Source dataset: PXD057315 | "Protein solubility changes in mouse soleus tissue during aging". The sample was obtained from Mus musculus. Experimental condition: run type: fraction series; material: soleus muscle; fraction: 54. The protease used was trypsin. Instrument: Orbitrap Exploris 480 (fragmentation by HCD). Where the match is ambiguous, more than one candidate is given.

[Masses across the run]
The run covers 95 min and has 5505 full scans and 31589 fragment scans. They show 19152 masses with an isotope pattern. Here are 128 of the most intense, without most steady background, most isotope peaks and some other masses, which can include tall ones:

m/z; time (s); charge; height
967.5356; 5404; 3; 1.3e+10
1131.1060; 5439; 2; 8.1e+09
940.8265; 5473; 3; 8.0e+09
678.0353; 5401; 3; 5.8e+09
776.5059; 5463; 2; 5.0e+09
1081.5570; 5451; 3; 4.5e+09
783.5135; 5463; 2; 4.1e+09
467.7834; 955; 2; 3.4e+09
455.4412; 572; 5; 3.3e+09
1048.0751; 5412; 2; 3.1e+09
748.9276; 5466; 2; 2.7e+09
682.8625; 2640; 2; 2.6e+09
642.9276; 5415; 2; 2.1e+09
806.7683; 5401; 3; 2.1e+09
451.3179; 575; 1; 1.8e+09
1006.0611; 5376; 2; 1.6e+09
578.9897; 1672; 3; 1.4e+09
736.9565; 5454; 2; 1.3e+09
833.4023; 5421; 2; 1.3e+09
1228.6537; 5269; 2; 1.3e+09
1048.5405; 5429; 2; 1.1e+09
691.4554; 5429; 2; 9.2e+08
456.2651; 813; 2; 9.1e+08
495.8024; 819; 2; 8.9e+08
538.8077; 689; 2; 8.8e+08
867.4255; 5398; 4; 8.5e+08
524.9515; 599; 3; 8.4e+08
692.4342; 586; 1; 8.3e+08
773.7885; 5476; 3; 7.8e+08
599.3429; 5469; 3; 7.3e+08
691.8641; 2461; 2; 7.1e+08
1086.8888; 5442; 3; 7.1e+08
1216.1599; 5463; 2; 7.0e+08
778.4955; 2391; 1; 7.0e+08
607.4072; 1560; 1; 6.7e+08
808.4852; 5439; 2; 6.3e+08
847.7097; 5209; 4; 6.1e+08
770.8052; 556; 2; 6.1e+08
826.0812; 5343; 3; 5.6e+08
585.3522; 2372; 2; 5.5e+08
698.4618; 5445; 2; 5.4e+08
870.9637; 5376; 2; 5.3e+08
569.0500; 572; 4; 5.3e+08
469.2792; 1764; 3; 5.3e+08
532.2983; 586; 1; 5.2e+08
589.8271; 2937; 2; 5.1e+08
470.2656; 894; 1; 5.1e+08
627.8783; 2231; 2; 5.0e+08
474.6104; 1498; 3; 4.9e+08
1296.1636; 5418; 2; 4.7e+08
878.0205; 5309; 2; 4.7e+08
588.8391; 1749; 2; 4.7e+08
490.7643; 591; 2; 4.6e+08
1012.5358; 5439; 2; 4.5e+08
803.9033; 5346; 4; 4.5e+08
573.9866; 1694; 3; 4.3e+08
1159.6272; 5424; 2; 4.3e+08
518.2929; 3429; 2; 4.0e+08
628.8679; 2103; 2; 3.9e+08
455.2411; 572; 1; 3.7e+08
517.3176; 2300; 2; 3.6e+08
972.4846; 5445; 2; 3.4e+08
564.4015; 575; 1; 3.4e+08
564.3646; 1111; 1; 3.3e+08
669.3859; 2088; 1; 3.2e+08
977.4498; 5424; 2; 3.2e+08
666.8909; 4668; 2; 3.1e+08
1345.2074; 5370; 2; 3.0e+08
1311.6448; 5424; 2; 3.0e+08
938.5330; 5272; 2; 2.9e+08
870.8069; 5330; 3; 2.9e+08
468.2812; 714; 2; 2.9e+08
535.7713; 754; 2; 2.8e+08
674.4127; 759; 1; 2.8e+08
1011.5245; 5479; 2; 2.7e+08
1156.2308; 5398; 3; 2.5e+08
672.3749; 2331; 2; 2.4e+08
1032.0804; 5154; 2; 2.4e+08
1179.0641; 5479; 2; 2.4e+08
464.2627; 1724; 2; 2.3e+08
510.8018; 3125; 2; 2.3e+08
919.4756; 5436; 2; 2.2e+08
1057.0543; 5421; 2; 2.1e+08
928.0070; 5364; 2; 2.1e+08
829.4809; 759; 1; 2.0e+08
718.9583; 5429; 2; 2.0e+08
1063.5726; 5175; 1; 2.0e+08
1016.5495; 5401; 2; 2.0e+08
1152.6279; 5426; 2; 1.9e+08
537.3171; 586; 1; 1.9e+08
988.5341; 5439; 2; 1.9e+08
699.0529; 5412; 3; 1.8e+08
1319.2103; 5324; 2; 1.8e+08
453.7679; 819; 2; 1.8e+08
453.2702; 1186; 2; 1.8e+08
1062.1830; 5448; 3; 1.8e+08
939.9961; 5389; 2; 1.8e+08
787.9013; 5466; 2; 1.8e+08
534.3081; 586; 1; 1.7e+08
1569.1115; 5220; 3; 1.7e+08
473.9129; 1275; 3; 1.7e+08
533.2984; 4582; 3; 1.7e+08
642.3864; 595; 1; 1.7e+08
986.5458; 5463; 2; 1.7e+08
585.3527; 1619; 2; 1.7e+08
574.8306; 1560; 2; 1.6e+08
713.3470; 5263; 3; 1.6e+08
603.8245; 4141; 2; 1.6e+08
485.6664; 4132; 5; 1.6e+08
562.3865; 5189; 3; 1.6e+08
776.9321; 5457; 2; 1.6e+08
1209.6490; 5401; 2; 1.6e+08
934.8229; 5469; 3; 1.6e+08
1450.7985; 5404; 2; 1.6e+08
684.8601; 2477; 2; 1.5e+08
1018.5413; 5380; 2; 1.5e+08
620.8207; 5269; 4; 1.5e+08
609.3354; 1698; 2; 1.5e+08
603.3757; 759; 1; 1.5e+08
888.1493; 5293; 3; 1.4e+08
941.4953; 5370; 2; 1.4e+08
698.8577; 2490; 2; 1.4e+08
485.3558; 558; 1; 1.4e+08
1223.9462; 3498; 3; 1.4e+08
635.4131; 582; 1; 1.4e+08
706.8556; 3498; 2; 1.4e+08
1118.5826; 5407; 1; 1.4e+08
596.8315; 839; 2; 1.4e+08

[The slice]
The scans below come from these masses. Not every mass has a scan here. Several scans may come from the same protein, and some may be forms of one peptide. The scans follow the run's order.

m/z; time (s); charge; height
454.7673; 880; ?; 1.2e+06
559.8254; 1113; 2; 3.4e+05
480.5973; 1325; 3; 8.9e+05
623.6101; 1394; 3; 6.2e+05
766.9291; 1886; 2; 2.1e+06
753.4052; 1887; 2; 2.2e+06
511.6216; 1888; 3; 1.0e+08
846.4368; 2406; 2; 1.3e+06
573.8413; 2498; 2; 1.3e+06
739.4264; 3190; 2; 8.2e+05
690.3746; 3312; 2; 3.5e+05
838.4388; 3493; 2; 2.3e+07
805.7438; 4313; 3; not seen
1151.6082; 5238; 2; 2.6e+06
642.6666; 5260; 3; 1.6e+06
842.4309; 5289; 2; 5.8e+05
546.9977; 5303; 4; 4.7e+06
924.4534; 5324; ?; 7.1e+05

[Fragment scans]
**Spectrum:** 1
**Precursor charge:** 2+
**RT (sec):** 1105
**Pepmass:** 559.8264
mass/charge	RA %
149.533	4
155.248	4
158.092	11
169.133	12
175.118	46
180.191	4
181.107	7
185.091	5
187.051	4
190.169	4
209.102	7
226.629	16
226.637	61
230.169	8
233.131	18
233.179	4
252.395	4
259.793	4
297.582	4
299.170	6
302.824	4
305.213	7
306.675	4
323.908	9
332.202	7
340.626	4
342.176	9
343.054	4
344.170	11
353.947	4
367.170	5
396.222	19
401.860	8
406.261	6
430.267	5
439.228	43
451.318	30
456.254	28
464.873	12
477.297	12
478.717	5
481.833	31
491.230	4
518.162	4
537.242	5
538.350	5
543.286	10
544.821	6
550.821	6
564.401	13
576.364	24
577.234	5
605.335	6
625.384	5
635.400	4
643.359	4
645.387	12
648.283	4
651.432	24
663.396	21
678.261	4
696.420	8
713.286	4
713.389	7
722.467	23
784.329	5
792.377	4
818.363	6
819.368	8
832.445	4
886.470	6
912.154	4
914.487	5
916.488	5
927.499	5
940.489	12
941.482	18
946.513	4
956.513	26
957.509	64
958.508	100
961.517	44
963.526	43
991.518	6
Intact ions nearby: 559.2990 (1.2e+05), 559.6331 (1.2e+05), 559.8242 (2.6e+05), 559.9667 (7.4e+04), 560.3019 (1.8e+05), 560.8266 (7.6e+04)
Putative IDs:
1. [TMTpro]-TAVSPPSR: strong
Protein: Myosin XVIIIb (Myo18b, E9PV66)
Identified fragments: y1 175.12; y4-NH3 439.23; y4 456.25; b3 576.36; b4 663.40; b2 477.30; b4-H2O 645.39; y1-NH3 158.09; y5 543.29; y3-NH3 342.18; y7 713.39; tag ion 305.21; b1 406.26; prec-H2O^2 550.82; a4 635.40

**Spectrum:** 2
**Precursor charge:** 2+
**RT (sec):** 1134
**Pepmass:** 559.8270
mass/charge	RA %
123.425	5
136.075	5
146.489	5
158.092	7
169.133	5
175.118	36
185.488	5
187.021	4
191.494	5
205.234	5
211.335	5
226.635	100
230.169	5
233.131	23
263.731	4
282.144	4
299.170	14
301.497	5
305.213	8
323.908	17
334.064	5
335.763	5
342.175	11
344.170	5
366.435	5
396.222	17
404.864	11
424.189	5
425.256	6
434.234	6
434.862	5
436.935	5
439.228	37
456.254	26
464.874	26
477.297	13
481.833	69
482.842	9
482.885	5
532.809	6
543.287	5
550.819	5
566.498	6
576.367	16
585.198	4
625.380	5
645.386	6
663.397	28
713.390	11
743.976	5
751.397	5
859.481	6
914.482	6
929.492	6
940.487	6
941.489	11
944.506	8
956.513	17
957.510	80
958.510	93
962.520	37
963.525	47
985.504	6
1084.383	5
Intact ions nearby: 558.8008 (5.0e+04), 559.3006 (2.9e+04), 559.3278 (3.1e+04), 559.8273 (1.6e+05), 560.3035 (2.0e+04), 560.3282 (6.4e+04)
Same precursor as scan 1 and at about the same time. Recurring here: scan 1's b2, b3, b4, y1, y4, y5 and y7.
Putative IDs:
1. [TMTpro]-TAVSPPSR: very strong
Protein: Myosin XVIIIb (Myo18b, E9PV66)
Identified fragments: y4-NH3 439.23; y1 175.12; b4 663.40; y4 456.25; b3 576.37; b2 477.30; y7 713.39; y3-NH3 342.18; tag ion 305.21; y1-NH3 158.09; b4-H2O 645.39; y5 543.29; prec-H2O^2 550.82; internal-SPP 282.14

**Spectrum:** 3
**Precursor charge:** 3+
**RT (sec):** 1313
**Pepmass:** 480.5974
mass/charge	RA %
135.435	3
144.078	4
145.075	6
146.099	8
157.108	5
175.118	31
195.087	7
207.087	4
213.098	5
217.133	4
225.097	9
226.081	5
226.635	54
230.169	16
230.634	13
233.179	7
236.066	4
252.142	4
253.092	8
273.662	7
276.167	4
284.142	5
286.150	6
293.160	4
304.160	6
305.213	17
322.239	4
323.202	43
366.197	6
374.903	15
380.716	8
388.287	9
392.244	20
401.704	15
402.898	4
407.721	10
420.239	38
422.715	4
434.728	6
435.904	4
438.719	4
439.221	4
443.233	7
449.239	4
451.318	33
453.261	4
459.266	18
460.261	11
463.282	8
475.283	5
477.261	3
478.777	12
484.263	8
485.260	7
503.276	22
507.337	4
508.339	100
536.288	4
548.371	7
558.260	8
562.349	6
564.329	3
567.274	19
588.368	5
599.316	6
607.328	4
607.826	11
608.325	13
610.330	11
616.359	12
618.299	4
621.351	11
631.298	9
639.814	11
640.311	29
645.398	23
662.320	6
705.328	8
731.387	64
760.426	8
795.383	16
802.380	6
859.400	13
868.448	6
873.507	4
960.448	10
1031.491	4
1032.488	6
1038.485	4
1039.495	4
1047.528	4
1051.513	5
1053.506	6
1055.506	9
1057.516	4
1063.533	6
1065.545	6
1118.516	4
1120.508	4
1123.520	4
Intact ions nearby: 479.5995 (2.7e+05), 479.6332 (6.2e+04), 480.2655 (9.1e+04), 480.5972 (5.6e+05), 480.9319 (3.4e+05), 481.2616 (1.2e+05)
Putative IDs:
1. [TMTpro]-DM[Oxidation]LDHGK[TMTpro]: very strong
Protein: Kelch-like protein 40 (Klhl40, Q9D783)
Identified fragments: y2 508.34; b4-CH4SO 731.39; y3^2 323.20; b1 420.24; y1 451.32; y3 645.40; b2-CH4SO 503.28; a1 392.24; b2 567.27; prec-CH4SO^3 459.27; tag ion 305.21; b4 795.38; b3-CH4SO 616.36; y4 760.43; y4^2 380.72; b5-CH4SO 868.45; y5 873.51

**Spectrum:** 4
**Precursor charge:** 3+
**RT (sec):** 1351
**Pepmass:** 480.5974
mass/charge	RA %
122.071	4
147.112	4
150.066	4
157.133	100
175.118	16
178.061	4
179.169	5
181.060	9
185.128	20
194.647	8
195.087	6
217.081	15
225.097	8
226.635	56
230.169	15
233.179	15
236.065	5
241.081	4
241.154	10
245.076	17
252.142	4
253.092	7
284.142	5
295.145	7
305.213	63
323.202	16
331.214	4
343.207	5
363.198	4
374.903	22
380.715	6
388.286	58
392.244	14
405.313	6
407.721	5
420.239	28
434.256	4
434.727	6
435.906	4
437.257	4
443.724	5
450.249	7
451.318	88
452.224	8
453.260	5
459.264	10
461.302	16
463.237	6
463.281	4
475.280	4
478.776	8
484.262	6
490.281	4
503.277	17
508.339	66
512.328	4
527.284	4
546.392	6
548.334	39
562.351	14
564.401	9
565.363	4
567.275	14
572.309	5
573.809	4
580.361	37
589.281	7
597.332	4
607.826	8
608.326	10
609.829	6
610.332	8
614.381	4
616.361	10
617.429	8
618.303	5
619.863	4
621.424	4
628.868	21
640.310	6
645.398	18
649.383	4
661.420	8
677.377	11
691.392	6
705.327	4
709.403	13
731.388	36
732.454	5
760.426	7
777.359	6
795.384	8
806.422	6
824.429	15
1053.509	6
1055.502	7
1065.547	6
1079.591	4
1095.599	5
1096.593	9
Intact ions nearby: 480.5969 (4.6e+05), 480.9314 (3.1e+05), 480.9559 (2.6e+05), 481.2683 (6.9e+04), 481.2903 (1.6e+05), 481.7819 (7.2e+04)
Same precursor as scan 3. The peaks in common include scan 3's b2, b4, y1, y2, y3, y3^2, y4 and y4^2.
Putative IDs:
1. [TMTpro]-DM[Oxidation]LDHGK[TMTpro]: very strong
Protein: Kelch-like protein 40 (Klhl40, Q9D783)
Identified fragments: y1 451.32; y2 508.34; tag ion 305.21; b4-CH4SO 731.39; b1 420.24; y3 645.40; b2-CH4SO 503.28; y3^2 323.20; b2 567.28; a1 392.24; b3-CH4SO 616.36; prec-CH4SO^3 459.26; b4 795.38; y4 760.43; y4^2 380.72; y5^2 437.26

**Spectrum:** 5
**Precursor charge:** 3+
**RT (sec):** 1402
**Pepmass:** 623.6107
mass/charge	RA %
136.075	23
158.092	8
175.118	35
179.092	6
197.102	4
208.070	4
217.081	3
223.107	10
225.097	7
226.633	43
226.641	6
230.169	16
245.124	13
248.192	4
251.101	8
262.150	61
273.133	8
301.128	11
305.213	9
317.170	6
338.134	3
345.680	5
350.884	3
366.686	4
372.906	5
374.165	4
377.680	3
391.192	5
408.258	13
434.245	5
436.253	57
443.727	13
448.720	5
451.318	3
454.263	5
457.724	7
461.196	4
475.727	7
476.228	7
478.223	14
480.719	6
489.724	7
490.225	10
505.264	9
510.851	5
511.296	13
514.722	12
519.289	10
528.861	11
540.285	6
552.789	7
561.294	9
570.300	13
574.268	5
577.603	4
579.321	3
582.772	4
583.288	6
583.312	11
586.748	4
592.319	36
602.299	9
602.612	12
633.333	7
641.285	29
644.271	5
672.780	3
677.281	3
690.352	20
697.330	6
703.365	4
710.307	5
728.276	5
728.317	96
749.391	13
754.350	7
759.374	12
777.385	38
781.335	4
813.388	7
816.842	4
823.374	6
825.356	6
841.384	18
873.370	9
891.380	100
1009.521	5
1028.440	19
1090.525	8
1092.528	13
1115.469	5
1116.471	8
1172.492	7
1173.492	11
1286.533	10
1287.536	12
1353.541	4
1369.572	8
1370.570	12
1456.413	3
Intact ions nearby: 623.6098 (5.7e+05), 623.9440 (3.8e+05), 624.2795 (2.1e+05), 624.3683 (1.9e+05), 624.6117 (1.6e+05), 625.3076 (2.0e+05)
Putative IDs:
1. [TMTpro]-MM[Oxidation]NGSHYSYSESR: very strong
Protein: Parkinson disease protein 7 homolog (Park7, Q99LX0)
Identified fragments: y7 891.38; y6 728.32; y2 262.15; b1 436.25; b5-CH4SO 777.39; y1 175.12; y5 641.29; Imm-Y 136.08; b4-CH4SO 690.35; y8 1028.44; b5 841.38; y4 478.22; a1 408.26; y2-NH3 245.12; y11 isotope 1287.54; y12-CH4SO isotope 1370.57; y8^2 514.72; internal-HY 301.13; y11 1286.53; b2-CH4SO 519.29; internal-YS-CO 223.11; y7-H2O 873.37; tag ion 305.21; internal-HY-CO 273.13; y1-NH3 158.09; y12-CH4SO 1369.57; internal-YS 251.10; b4 754.35; y10 1172.49; a5 813.39; b3-CH4SO 633.33; b6^2 489.72; internal-SH 225.10; b6-H2O^2 480.72; b5-H2O 823.37; b2 583.29; b3 697.33; y6-H2O 710.31; y9 1115.47; y3 391.19; y3-NH3 374.17; internal-SH-CO 197.10; y4-NH3 461.20; y10^2 586.75; internal-SYS 338.13; internal-SE 217.08

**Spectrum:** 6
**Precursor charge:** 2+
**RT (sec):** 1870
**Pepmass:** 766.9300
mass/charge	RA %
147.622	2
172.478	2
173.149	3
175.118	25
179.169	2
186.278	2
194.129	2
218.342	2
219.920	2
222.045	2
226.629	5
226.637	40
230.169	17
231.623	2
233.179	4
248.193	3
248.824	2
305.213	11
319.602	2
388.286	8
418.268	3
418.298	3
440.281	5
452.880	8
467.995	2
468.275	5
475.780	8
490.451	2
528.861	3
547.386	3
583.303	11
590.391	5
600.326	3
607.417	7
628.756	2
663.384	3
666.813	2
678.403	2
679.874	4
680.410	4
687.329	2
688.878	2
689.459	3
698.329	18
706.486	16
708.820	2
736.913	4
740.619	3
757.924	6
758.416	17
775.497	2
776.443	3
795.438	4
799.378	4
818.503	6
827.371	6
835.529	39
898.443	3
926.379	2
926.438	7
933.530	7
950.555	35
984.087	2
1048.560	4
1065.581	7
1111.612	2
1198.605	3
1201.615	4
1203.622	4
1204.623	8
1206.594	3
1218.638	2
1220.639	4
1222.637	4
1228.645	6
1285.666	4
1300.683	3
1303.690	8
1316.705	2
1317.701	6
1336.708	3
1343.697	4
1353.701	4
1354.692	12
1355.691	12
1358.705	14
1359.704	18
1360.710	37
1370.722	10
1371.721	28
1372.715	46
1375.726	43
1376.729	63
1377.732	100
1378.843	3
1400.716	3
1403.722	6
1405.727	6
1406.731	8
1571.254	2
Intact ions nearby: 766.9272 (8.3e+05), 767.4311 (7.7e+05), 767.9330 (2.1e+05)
Putative IDs:
1. [TMTpro]-YDDEVK[TMTpro]R: very strong
Protein: NADH dehydrogenase [ubiquinone] iron-sulfur protein 3, mitochondrial (Ndufs3, Q9DCT2)
Identified fragments: y4 835.53; y5 950.56; y1 175.12; b3 698.33; prec-NH3^2 758.42; y3 706.49; b2 583.30; tag ion 305.21; y5^2 475.78; y5-NH3 933.53; b5 926.44; y6 1065.58; y2 607.42; b4 827.37; prec-H2O^2 757.92; y4-NH3 818.50; b1 468.28; y2-NH3 590.39; a1 440.28; b6^2 679.87; y6-NH3 1048.56; a4 799.38; y4^2 418.27; a5 898.44; internal-DEVK[TMTpro] 776.44; y3-NH3 689.46

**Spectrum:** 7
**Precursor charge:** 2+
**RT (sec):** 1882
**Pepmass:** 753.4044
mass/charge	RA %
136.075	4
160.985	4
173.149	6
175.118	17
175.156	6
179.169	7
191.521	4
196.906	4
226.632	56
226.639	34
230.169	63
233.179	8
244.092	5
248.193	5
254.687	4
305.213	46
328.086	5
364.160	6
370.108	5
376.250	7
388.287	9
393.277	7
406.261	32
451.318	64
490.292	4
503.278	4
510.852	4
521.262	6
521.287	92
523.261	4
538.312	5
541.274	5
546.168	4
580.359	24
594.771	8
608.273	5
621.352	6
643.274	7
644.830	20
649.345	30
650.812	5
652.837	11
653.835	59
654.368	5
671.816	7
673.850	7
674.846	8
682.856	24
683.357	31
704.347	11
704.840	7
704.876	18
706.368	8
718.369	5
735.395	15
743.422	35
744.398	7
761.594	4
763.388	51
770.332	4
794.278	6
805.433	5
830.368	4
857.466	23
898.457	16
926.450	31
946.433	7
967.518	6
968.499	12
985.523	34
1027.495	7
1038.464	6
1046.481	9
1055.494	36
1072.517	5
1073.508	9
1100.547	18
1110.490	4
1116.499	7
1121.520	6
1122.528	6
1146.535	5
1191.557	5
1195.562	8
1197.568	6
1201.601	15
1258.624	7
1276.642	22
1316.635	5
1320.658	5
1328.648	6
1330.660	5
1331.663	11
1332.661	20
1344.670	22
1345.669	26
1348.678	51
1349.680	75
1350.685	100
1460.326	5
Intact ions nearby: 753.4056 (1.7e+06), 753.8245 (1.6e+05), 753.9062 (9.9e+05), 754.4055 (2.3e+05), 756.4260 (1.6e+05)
Putative IDs:
1. [TMTpro]-TDQNYEK[TMTpro]: very strong
Protein: Leucine--tRNA ligase, cytoplasmic (Lars1, Q8BMJ2)
Identified fragments: b2 521.29; y1 451.32; b4 763.39; tag ion 305.21; b6 1055.49; y3 743.42; y5 985.52; b1 406.26; b5 926.45; b3 649.35; y2 580.36; y4 857.47; y6 1100.55; a5 898.46; a4 735.40; y5-NH3 968.50; a6 1027.50; prec-H2O^2 744.40; a3 621.35; b6-NH3 1038.46; y5-H2O 967.52; Imm-Y 136.08; b2-H2O 503.28

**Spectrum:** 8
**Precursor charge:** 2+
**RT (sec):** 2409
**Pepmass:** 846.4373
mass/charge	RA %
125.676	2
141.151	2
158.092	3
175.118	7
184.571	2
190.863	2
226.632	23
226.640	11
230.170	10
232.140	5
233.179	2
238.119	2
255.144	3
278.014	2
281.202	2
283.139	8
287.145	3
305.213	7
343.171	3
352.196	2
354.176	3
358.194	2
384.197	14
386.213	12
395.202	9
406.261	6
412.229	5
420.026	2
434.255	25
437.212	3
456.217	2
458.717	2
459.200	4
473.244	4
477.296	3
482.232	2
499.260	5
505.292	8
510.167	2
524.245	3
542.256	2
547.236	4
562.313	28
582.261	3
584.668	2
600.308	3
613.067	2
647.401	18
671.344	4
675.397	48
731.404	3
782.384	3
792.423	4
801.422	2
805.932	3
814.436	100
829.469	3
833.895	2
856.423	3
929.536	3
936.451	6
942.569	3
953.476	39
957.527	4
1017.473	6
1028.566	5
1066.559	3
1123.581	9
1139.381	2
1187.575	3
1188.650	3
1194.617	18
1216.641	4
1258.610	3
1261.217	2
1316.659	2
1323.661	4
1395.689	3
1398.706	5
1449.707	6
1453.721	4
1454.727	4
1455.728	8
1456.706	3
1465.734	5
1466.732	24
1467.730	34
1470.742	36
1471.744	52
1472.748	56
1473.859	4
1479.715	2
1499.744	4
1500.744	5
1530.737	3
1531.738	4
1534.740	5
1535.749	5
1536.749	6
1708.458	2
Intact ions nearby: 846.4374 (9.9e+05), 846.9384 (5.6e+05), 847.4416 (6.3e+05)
Putative IDs:
1. [TMTpro]-EAGLPGQATSPM[Oxidation]GR: very strong
Protein: Atypical kinase COQ8A, mitochondrial (Coq8a, Q60936)
Identified fragments: prec-CH4SO^2 814.44; b4 675.40; y10-CH4SO 953.48; b3 562.31; b1 434.26; y13-CH4SO 1194.62; a4 647.40; y12-CH4SO 1123.58; b2 505.29; internal-PGQ 283.14; tag ion 305.21; y1 175.12; a1 406.26; y10 1017.47; y4-CH4SO 412.23; y2 232.14; b8 1028.57; y5-CH4SO 499.26; b13-H2O isotope 1500.74; y7-CH4SO 671.34; b13-H2O 1499.74; b10 1216.64; b7 957.53; y4-NH3 459.20; y9-CH4SO 856.42; internal-PGQA 354.18; y11-CH4SO 1066.56; b6 829.47; a10 1188.65; a2 477.30; a7 929.54; y13 1258.61; y6-CH4SO 600.31; y1-NH3 158.09; y12 1187.58; internal-PGQATS 542.26

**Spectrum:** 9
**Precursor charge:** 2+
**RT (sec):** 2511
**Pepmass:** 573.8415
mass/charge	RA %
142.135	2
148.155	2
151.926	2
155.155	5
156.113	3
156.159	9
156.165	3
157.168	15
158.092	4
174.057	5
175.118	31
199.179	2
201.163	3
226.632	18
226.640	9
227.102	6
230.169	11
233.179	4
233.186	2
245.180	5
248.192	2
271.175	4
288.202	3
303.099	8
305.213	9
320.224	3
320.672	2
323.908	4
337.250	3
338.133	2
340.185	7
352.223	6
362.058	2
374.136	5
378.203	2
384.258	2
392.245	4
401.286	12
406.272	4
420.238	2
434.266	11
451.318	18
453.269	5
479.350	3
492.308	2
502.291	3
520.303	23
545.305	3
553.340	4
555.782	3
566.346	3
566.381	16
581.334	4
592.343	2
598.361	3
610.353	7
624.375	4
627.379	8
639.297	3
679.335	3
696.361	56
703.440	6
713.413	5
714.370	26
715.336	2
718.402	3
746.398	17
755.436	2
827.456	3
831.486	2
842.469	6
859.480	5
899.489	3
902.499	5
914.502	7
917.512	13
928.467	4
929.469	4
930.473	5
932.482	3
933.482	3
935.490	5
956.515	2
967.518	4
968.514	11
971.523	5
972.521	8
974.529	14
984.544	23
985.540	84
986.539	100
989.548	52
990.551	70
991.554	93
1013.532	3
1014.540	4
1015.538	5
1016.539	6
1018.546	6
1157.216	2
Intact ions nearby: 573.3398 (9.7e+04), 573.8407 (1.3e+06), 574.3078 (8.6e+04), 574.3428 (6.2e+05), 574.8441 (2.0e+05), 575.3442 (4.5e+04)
Putative IDs:
1. [TMTpro]-SQPELLR: strong
Protein: Kelch-like protein 40 (Klhl40, Q9D783)
Identified fragments: y1 175.12; b2 520.30; b4 746.40; y3 401.29; tag ion 305.21; y5 627.38; y5-NH3 610.35; b5 859.48; b1 392.25; y1-NH3 158.09; y2-NH3 271.18; y2 288.20; a4 718.40; b2-H2O 502.29; a5 831.49; y6 755.44; y3-NH3 384.26; a2 492.31

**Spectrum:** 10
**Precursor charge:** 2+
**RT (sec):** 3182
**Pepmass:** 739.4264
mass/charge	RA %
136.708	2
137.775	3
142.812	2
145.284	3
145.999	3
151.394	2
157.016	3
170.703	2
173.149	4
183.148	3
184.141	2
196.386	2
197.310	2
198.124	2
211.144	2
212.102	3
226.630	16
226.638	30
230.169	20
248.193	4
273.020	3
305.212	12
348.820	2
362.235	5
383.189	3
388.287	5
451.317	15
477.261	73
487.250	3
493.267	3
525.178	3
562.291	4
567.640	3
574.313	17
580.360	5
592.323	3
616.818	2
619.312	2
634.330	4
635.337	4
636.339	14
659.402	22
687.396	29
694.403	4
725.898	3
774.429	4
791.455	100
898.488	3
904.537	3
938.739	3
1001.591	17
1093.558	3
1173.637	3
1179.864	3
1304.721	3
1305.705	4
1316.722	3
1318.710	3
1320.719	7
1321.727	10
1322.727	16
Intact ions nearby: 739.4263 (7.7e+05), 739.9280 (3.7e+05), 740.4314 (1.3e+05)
Putative IDs:
1. [TMTpro]-GDPIPNEK[TMTpro]: very strong
Protein: Murinoglobulin-1 (Mug1, P28665)
Identified fragments: y4 791.46; b2 477.26; b4 687.40; a4 659.40; y6 1001.59; b3 574.31; y1 451.32; tag ion 305.21; y2 580.36; b1 362.24; y3 694.40; y4-NH3 774.43; internal-PI-CO 183.15; internal-PN 212.10; b6 898.49; y5 904.54; internal-PI 211.14

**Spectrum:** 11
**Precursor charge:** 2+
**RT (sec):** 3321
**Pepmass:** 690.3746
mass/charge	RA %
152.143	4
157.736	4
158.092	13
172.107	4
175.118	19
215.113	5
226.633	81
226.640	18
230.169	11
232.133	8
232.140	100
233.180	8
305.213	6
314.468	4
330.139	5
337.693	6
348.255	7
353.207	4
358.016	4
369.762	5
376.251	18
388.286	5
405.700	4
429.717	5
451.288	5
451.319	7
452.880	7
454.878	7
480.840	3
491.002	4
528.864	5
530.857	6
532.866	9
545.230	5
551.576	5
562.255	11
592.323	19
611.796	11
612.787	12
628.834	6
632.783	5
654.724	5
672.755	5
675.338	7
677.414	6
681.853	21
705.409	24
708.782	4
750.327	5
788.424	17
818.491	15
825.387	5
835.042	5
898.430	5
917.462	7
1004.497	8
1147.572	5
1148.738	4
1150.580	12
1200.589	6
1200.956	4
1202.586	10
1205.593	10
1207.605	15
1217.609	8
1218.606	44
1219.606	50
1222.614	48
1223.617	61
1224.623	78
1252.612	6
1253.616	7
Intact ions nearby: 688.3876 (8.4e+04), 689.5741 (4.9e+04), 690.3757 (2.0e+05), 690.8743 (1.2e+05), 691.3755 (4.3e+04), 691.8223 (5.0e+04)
Putative IDs:
1. [TMTpro]-ASELLSQDGR: very strong
Protein: Serine/threonine-protein phosphatase 2A 56 kDa regulatory subunit gamma isoform (Ppp2r5c, Q60996)
Identified fragments: y2 232.14; b4 705.41; prec-NH3^2 681.85; y1 175.12; b3 592.32; b1 376.25; y7 788.42; b5 818.49; y1-NH3 158.09; y5 562.26; y9 1004.50; a1 348.26; y8 917.46; y6 675.34; tag ion 305.21; a4 677.41; y3-NH3 330.14; y5-NH3 545.23; y2-NH3 215.11

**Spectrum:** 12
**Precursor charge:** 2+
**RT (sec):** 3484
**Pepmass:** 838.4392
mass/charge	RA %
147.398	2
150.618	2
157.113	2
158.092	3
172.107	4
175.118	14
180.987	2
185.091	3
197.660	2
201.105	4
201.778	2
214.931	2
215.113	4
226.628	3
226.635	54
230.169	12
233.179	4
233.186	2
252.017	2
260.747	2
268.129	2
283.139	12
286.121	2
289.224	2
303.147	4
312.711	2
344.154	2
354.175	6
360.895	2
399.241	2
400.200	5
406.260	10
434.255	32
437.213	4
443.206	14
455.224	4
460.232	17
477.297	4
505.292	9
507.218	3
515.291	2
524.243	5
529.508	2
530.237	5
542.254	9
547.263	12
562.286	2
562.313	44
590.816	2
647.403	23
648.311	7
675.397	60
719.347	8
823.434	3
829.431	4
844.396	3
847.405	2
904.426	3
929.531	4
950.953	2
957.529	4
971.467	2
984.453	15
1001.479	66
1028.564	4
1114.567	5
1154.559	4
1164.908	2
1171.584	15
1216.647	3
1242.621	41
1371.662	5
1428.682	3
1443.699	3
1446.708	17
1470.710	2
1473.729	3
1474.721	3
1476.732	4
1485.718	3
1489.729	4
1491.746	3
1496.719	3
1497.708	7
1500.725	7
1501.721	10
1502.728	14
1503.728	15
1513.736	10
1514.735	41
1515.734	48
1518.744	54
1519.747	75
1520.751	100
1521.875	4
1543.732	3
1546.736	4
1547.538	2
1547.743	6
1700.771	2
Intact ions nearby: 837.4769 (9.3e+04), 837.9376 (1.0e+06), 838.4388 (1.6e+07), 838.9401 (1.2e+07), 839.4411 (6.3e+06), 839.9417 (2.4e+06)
Compared with scan 8, the neutral mass is about 16.00 Da lighter. The peaks in common include scan 8's b1, b2, b3, b4, b7, b8, b10 and y1. Shifted by that mass: that scan's y10 to 1001.48, y12 to 1171.58, y13 to 1242.62.
Putative IDs:
1. [TMTpro]-EAGLPGQATSPMGR: very strong
Protein: Atypical kinase COQ8A, mitochondrial (Coq8a, Q60936)
Identified fragments: y10 1001.48; b4 675.40; b3 562.31; y13 1242.62; b1 434.26; a4 647.40; y4 460.23; y10-NH3 984.45; y12 1171.58; y4-NH3 443.21; y1 175.12; internal-PGQ 283.14; y5 547.26; a1 406.26; b2 505.29; internal-PGQATS 542.25; y7 719.35; y6 648.31; internal-PGQA 354.18; y5-NH3 530.24; y11 1114.57; a7 929.53; prec-H2O^2 829.43; y12-NH3 1154.56; internal-PGQAT 455.22; b7 957.53; a2 477.30; b8 1028.56; y2-NH3 215.11; y9 904.43; b10 1216.65; y1-NH3 158.09; y8 847.41; internal-PMG 286.12

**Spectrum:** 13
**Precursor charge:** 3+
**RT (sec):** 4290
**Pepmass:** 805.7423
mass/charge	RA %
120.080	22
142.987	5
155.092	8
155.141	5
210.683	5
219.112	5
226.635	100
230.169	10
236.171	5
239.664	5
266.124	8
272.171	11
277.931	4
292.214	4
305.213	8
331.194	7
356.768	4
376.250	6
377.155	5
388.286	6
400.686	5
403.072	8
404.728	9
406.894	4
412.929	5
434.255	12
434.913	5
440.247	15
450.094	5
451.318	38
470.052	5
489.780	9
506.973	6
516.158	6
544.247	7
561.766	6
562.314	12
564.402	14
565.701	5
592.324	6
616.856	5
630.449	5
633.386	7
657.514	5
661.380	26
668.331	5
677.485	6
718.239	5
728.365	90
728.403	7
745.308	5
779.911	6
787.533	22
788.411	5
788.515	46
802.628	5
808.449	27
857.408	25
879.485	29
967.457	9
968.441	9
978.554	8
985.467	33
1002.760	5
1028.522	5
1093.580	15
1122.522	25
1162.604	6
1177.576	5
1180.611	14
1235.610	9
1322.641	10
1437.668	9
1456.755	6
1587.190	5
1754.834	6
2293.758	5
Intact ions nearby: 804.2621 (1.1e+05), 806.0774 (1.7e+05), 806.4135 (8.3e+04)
Putative IDs:
1. [TMTpro]-EQVFAVDSLHQEPGSSQPR: very strong
Protein: DNA polymerase subunit gamma-2 (Polg2, Q9QZM2)
Identified fragments: y7 728.37; y9 985.47; b5 879.49; b4 808.45; b3 661.38; y8 857.41; y10 1122.52; Imm-F 120.08; b7 1093.58; b8 1180.61; b1 434.26; b2 562.31; y2 272.17; y12 1322.64; y13 1437.67; y11 1235.61; y9-NH3 968.44; y9-H2O 967.46; tag ion 305.21; b6 978.55; internal-HQ 266.12; a3 633.39; b8-H2O 1162.60; y10^2 561.77; b11^2 779.91; y16 1754.83; internal-FA 219.11

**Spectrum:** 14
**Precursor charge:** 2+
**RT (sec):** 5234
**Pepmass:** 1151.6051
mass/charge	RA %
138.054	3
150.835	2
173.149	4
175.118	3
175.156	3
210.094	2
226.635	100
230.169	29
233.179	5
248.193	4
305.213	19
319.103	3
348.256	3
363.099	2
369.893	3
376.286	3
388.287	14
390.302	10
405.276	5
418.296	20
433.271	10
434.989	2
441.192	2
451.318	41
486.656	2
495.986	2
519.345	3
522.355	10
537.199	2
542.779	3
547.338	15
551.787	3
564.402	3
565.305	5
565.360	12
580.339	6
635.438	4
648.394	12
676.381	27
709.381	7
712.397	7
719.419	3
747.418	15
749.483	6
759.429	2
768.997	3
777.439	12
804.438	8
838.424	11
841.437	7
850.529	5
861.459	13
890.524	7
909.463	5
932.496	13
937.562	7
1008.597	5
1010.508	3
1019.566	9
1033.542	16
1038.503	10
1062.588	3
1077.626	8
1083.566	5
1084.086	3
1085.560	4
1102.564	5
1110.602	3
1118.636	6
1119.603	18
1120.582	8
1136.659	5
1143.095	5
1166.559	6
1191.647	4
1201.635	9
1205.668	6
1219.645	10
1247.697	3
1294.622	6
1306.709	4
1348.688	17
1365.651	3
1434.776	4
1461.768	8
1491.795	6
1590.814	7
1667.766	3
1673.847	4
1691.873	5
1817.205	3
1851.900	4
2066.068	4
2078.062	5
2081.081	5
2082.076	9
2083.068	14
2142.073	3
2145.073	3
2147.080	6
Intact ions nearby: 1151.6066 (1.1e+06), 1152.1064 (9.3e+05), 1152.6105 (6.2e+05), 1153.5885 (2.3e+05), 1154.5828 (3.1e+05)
Putative IDs:
1. [TMTpro]-QFEEAEQQASTNLAK[TMTpro]: very strong
Protein: Myosin-7B (Myh7b, A2AQP0)
Identified fragments: y1 451.32; tag ion 305.21; b4 838.42; y2 522.36; b6 1038.50; b1 433.27; b3 709.38; y6 937.56; b7 1166.56; b8 1294.62; y4 749.48; b2 580.34; y8-H2O 1118.64; a1 405.28; y5 850.53; y7 1008.60; prec-NH3^2 1143.10; b5 909.46; y8 1136.66; y3 635.44; b14 1851.90; b9 1365.65; b12 1667.77; a6 1010.51; y9-NH3 1247.70

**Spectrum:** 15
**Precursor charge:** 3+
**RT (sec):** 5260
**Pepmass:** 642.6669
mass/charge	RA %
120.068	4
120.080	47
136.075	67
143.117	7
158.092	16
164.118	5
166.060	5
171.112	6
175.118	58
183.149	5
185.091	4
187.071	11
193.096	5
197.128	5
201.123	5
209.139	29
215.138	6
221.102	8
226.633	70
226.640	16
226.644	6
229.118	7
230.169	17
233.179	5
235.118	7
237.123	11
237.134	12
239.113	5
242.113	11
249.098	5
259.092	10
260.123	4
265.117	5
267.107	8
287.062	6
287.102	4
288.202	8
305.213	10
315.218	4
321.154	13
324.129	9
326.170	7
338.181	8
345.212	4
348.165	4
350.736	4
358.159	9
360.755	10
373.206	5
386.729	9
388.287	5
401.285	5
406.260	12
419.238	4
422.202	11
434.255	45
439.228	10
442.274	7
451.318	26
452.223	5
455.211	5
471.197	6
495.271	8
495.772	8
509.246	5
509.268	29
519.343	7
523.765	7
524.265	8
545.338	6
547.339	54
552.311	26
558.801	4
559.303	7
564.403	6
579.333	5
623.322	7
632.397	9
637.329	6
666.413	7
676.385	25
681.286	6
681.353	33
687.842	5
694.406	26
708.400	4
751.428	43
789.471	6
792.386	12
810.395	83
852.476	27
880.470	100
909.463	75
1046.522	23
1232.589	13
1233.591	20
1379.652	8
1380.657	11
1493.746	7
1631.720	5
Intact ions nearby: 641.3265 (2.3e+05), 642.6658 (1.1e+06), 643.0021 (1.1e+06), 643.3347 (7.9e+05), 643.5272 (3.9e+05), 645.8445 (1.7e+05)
Putative IDs:
1. [TMTpro]-ELFGEHVEEITYR: very strong
Protein: Nuclear prelamin A recognition factor (Narf, Q9CYQ7)
Identified fragments: b5 880.47; y6 810.40; y7 909.46; Imm-Y 136.08; y1 175.12; b2 547.34; Imm-F 120.08; b1 434.26; b4 751.43; y5 681.35; b6^2 509.27; internal-HV-CO 209.14; a5 852.48; y4 552.31; b3 694.41; y8 1046.52; y1-NH3 158.09; y2-NH3 321.15; y10 1232.59; y6-H2O 792.39; a1 406.26; internal-HV 237.13; internal-GE 187.07; internal-TY-CO 237.12; y11 isotope 1380.66; y3-NH3 422.20; tag ion 305.21; internal-EE 259.09; y3 439.23; internal-GEH 324.13; internal-VEE 358.16; y2 338.18; y8^2 isotope 524.27; internal-EH 267.11; y11 1379.65; internal-VE 229.12; b8^2 623.32; y8^2 523.77; a2 519.34; a3 666.41; internal-IT 215.14; internal-FGEH 471.20; internal-IT-H2O 197.13; internal-TY 265.12; internal-VE-CO 201.12; internal-EH-CO 239.11; internal-EH-H2O 249.10; b9^2 687.84; b7^2 558.80

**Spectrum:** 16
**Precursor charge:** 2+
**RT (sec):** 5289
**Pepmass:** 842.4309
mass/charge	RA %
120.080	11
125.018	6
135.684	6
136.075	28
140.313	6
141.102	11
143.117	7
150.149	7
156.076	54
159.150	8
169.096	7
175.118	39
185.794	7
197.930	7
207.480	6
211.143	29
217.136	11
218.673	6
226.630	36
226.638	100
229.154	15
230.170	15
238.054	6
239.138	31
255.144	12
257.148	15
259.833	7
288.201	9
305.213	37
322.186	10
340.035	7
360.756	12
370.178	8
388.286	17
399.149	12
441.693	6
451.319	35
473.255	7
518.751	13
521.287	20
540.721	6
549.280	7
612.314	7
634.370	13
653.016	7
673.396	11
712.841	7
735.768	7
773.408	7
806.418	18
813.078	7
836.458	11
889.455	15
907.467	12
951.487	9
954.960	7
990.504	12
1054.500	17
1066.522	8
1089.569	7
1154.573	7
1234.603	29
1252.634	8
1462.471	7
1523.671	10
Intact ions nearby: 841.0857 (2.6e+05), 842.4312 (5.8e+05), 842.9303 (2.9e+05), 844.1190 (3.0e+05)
Putative IDs:
1. [TMTpro]-TDIGDTM[Oxidation]VYLVH: strong
Protein: Leucine--tRNA ligase, cytoplasmic (Lars1, Q8BMJ2)
Identified fragments: y1 156.08; tag ion 305.21; Imm-Y 136.08; b2 521.29; b5 806.42; b7 1054.50; b6-H2O 889.46; b3 634.37; b7-CH4SO 990.50; y2 255.14; b6 907.47; b9-CH4SO 1252.63; b8-CH4SO 1089.57

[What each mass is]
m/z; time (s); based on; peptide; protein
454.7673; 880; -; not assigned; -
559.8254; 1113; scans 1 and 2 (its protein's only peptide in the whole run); [TMTpro]-TAVSPPSR; Myo18b (rests on one peptide)
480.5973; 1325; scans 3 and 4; [TMTpro]-DM[Oxidation]LDHGK[TMTpro]; Klhl40
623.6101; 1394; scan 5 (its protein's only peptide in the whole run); [TMTpro]-MM[Oxidation]NGSHYSYSESR; Park7 (rests on one peptide)
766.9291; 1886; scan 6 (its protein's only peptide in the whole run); [TMTpro]-YDDEVK[TMTpro]R; Ndufs3 (rests on one peptide)
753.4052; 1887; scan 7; [TMTpro]-TDQNYEK[TMTpro]; Lars1
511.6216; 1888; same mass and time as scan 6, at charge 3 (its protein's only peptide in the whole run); [TMTpro]-YDDEVK[TMTpro]R; Ndufs3 (rests on one peptide)
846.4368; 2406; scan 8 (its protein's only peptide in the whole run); [TMTpro]-EAGLPGQATSPM[Oxidation]GR; Coq8a (rests on one peptide)
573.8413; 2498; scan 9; [TMTpro]-SQPELLR; Klhl40
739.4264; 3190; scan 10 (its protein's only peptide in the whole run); [TMTpro]-GDPIPNEK[TMTpro]; Mug1 (rests on one peptide)
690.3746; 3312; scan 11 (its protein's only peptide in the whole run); [TMTpro]-ASELLSQDGR; Ppp2r5c (rests on one peptide)
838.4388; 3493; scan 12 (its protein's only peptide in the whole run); [TMTpro]-EAGLPGQATSPMGR; Coq8a (rests on one peptide)
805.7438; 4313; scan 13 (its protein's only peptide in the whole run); [TMTpro]-EQVFAVDSLHQEPGSSQPR; Polg2 (rests on one peptide)
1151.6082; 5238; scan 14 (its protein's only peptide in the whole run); [TMTpro]-QFEEAEQQASTNLAK[TMTpro]; Myh7b (rests on one peptide)
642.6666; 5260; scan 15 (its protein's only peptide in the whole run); [TMTpro]-ELFGEHVEEITYR; Narf (rests on one peptide)
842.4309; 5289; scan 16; [TMTpro]-TDIGDTM[Oxidation]VYLVH; Lars1
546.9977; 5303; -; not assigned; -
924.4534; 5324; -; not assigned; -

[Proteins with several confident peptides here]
- Scans 3, 4 and 9: 2 peptides of Kelch-like protein 40 (Klhl40, Q9D783). These scans cover residues 25-31 and 246-252 of its 621 residues.
- Scans 7 and 16: 2 peptides of Leucine--tRNA ligase, cytoplasmic (Lars1, Q8BMJ2). These scans cover residues 810-816 and 1167-1178 of its 1178 residues.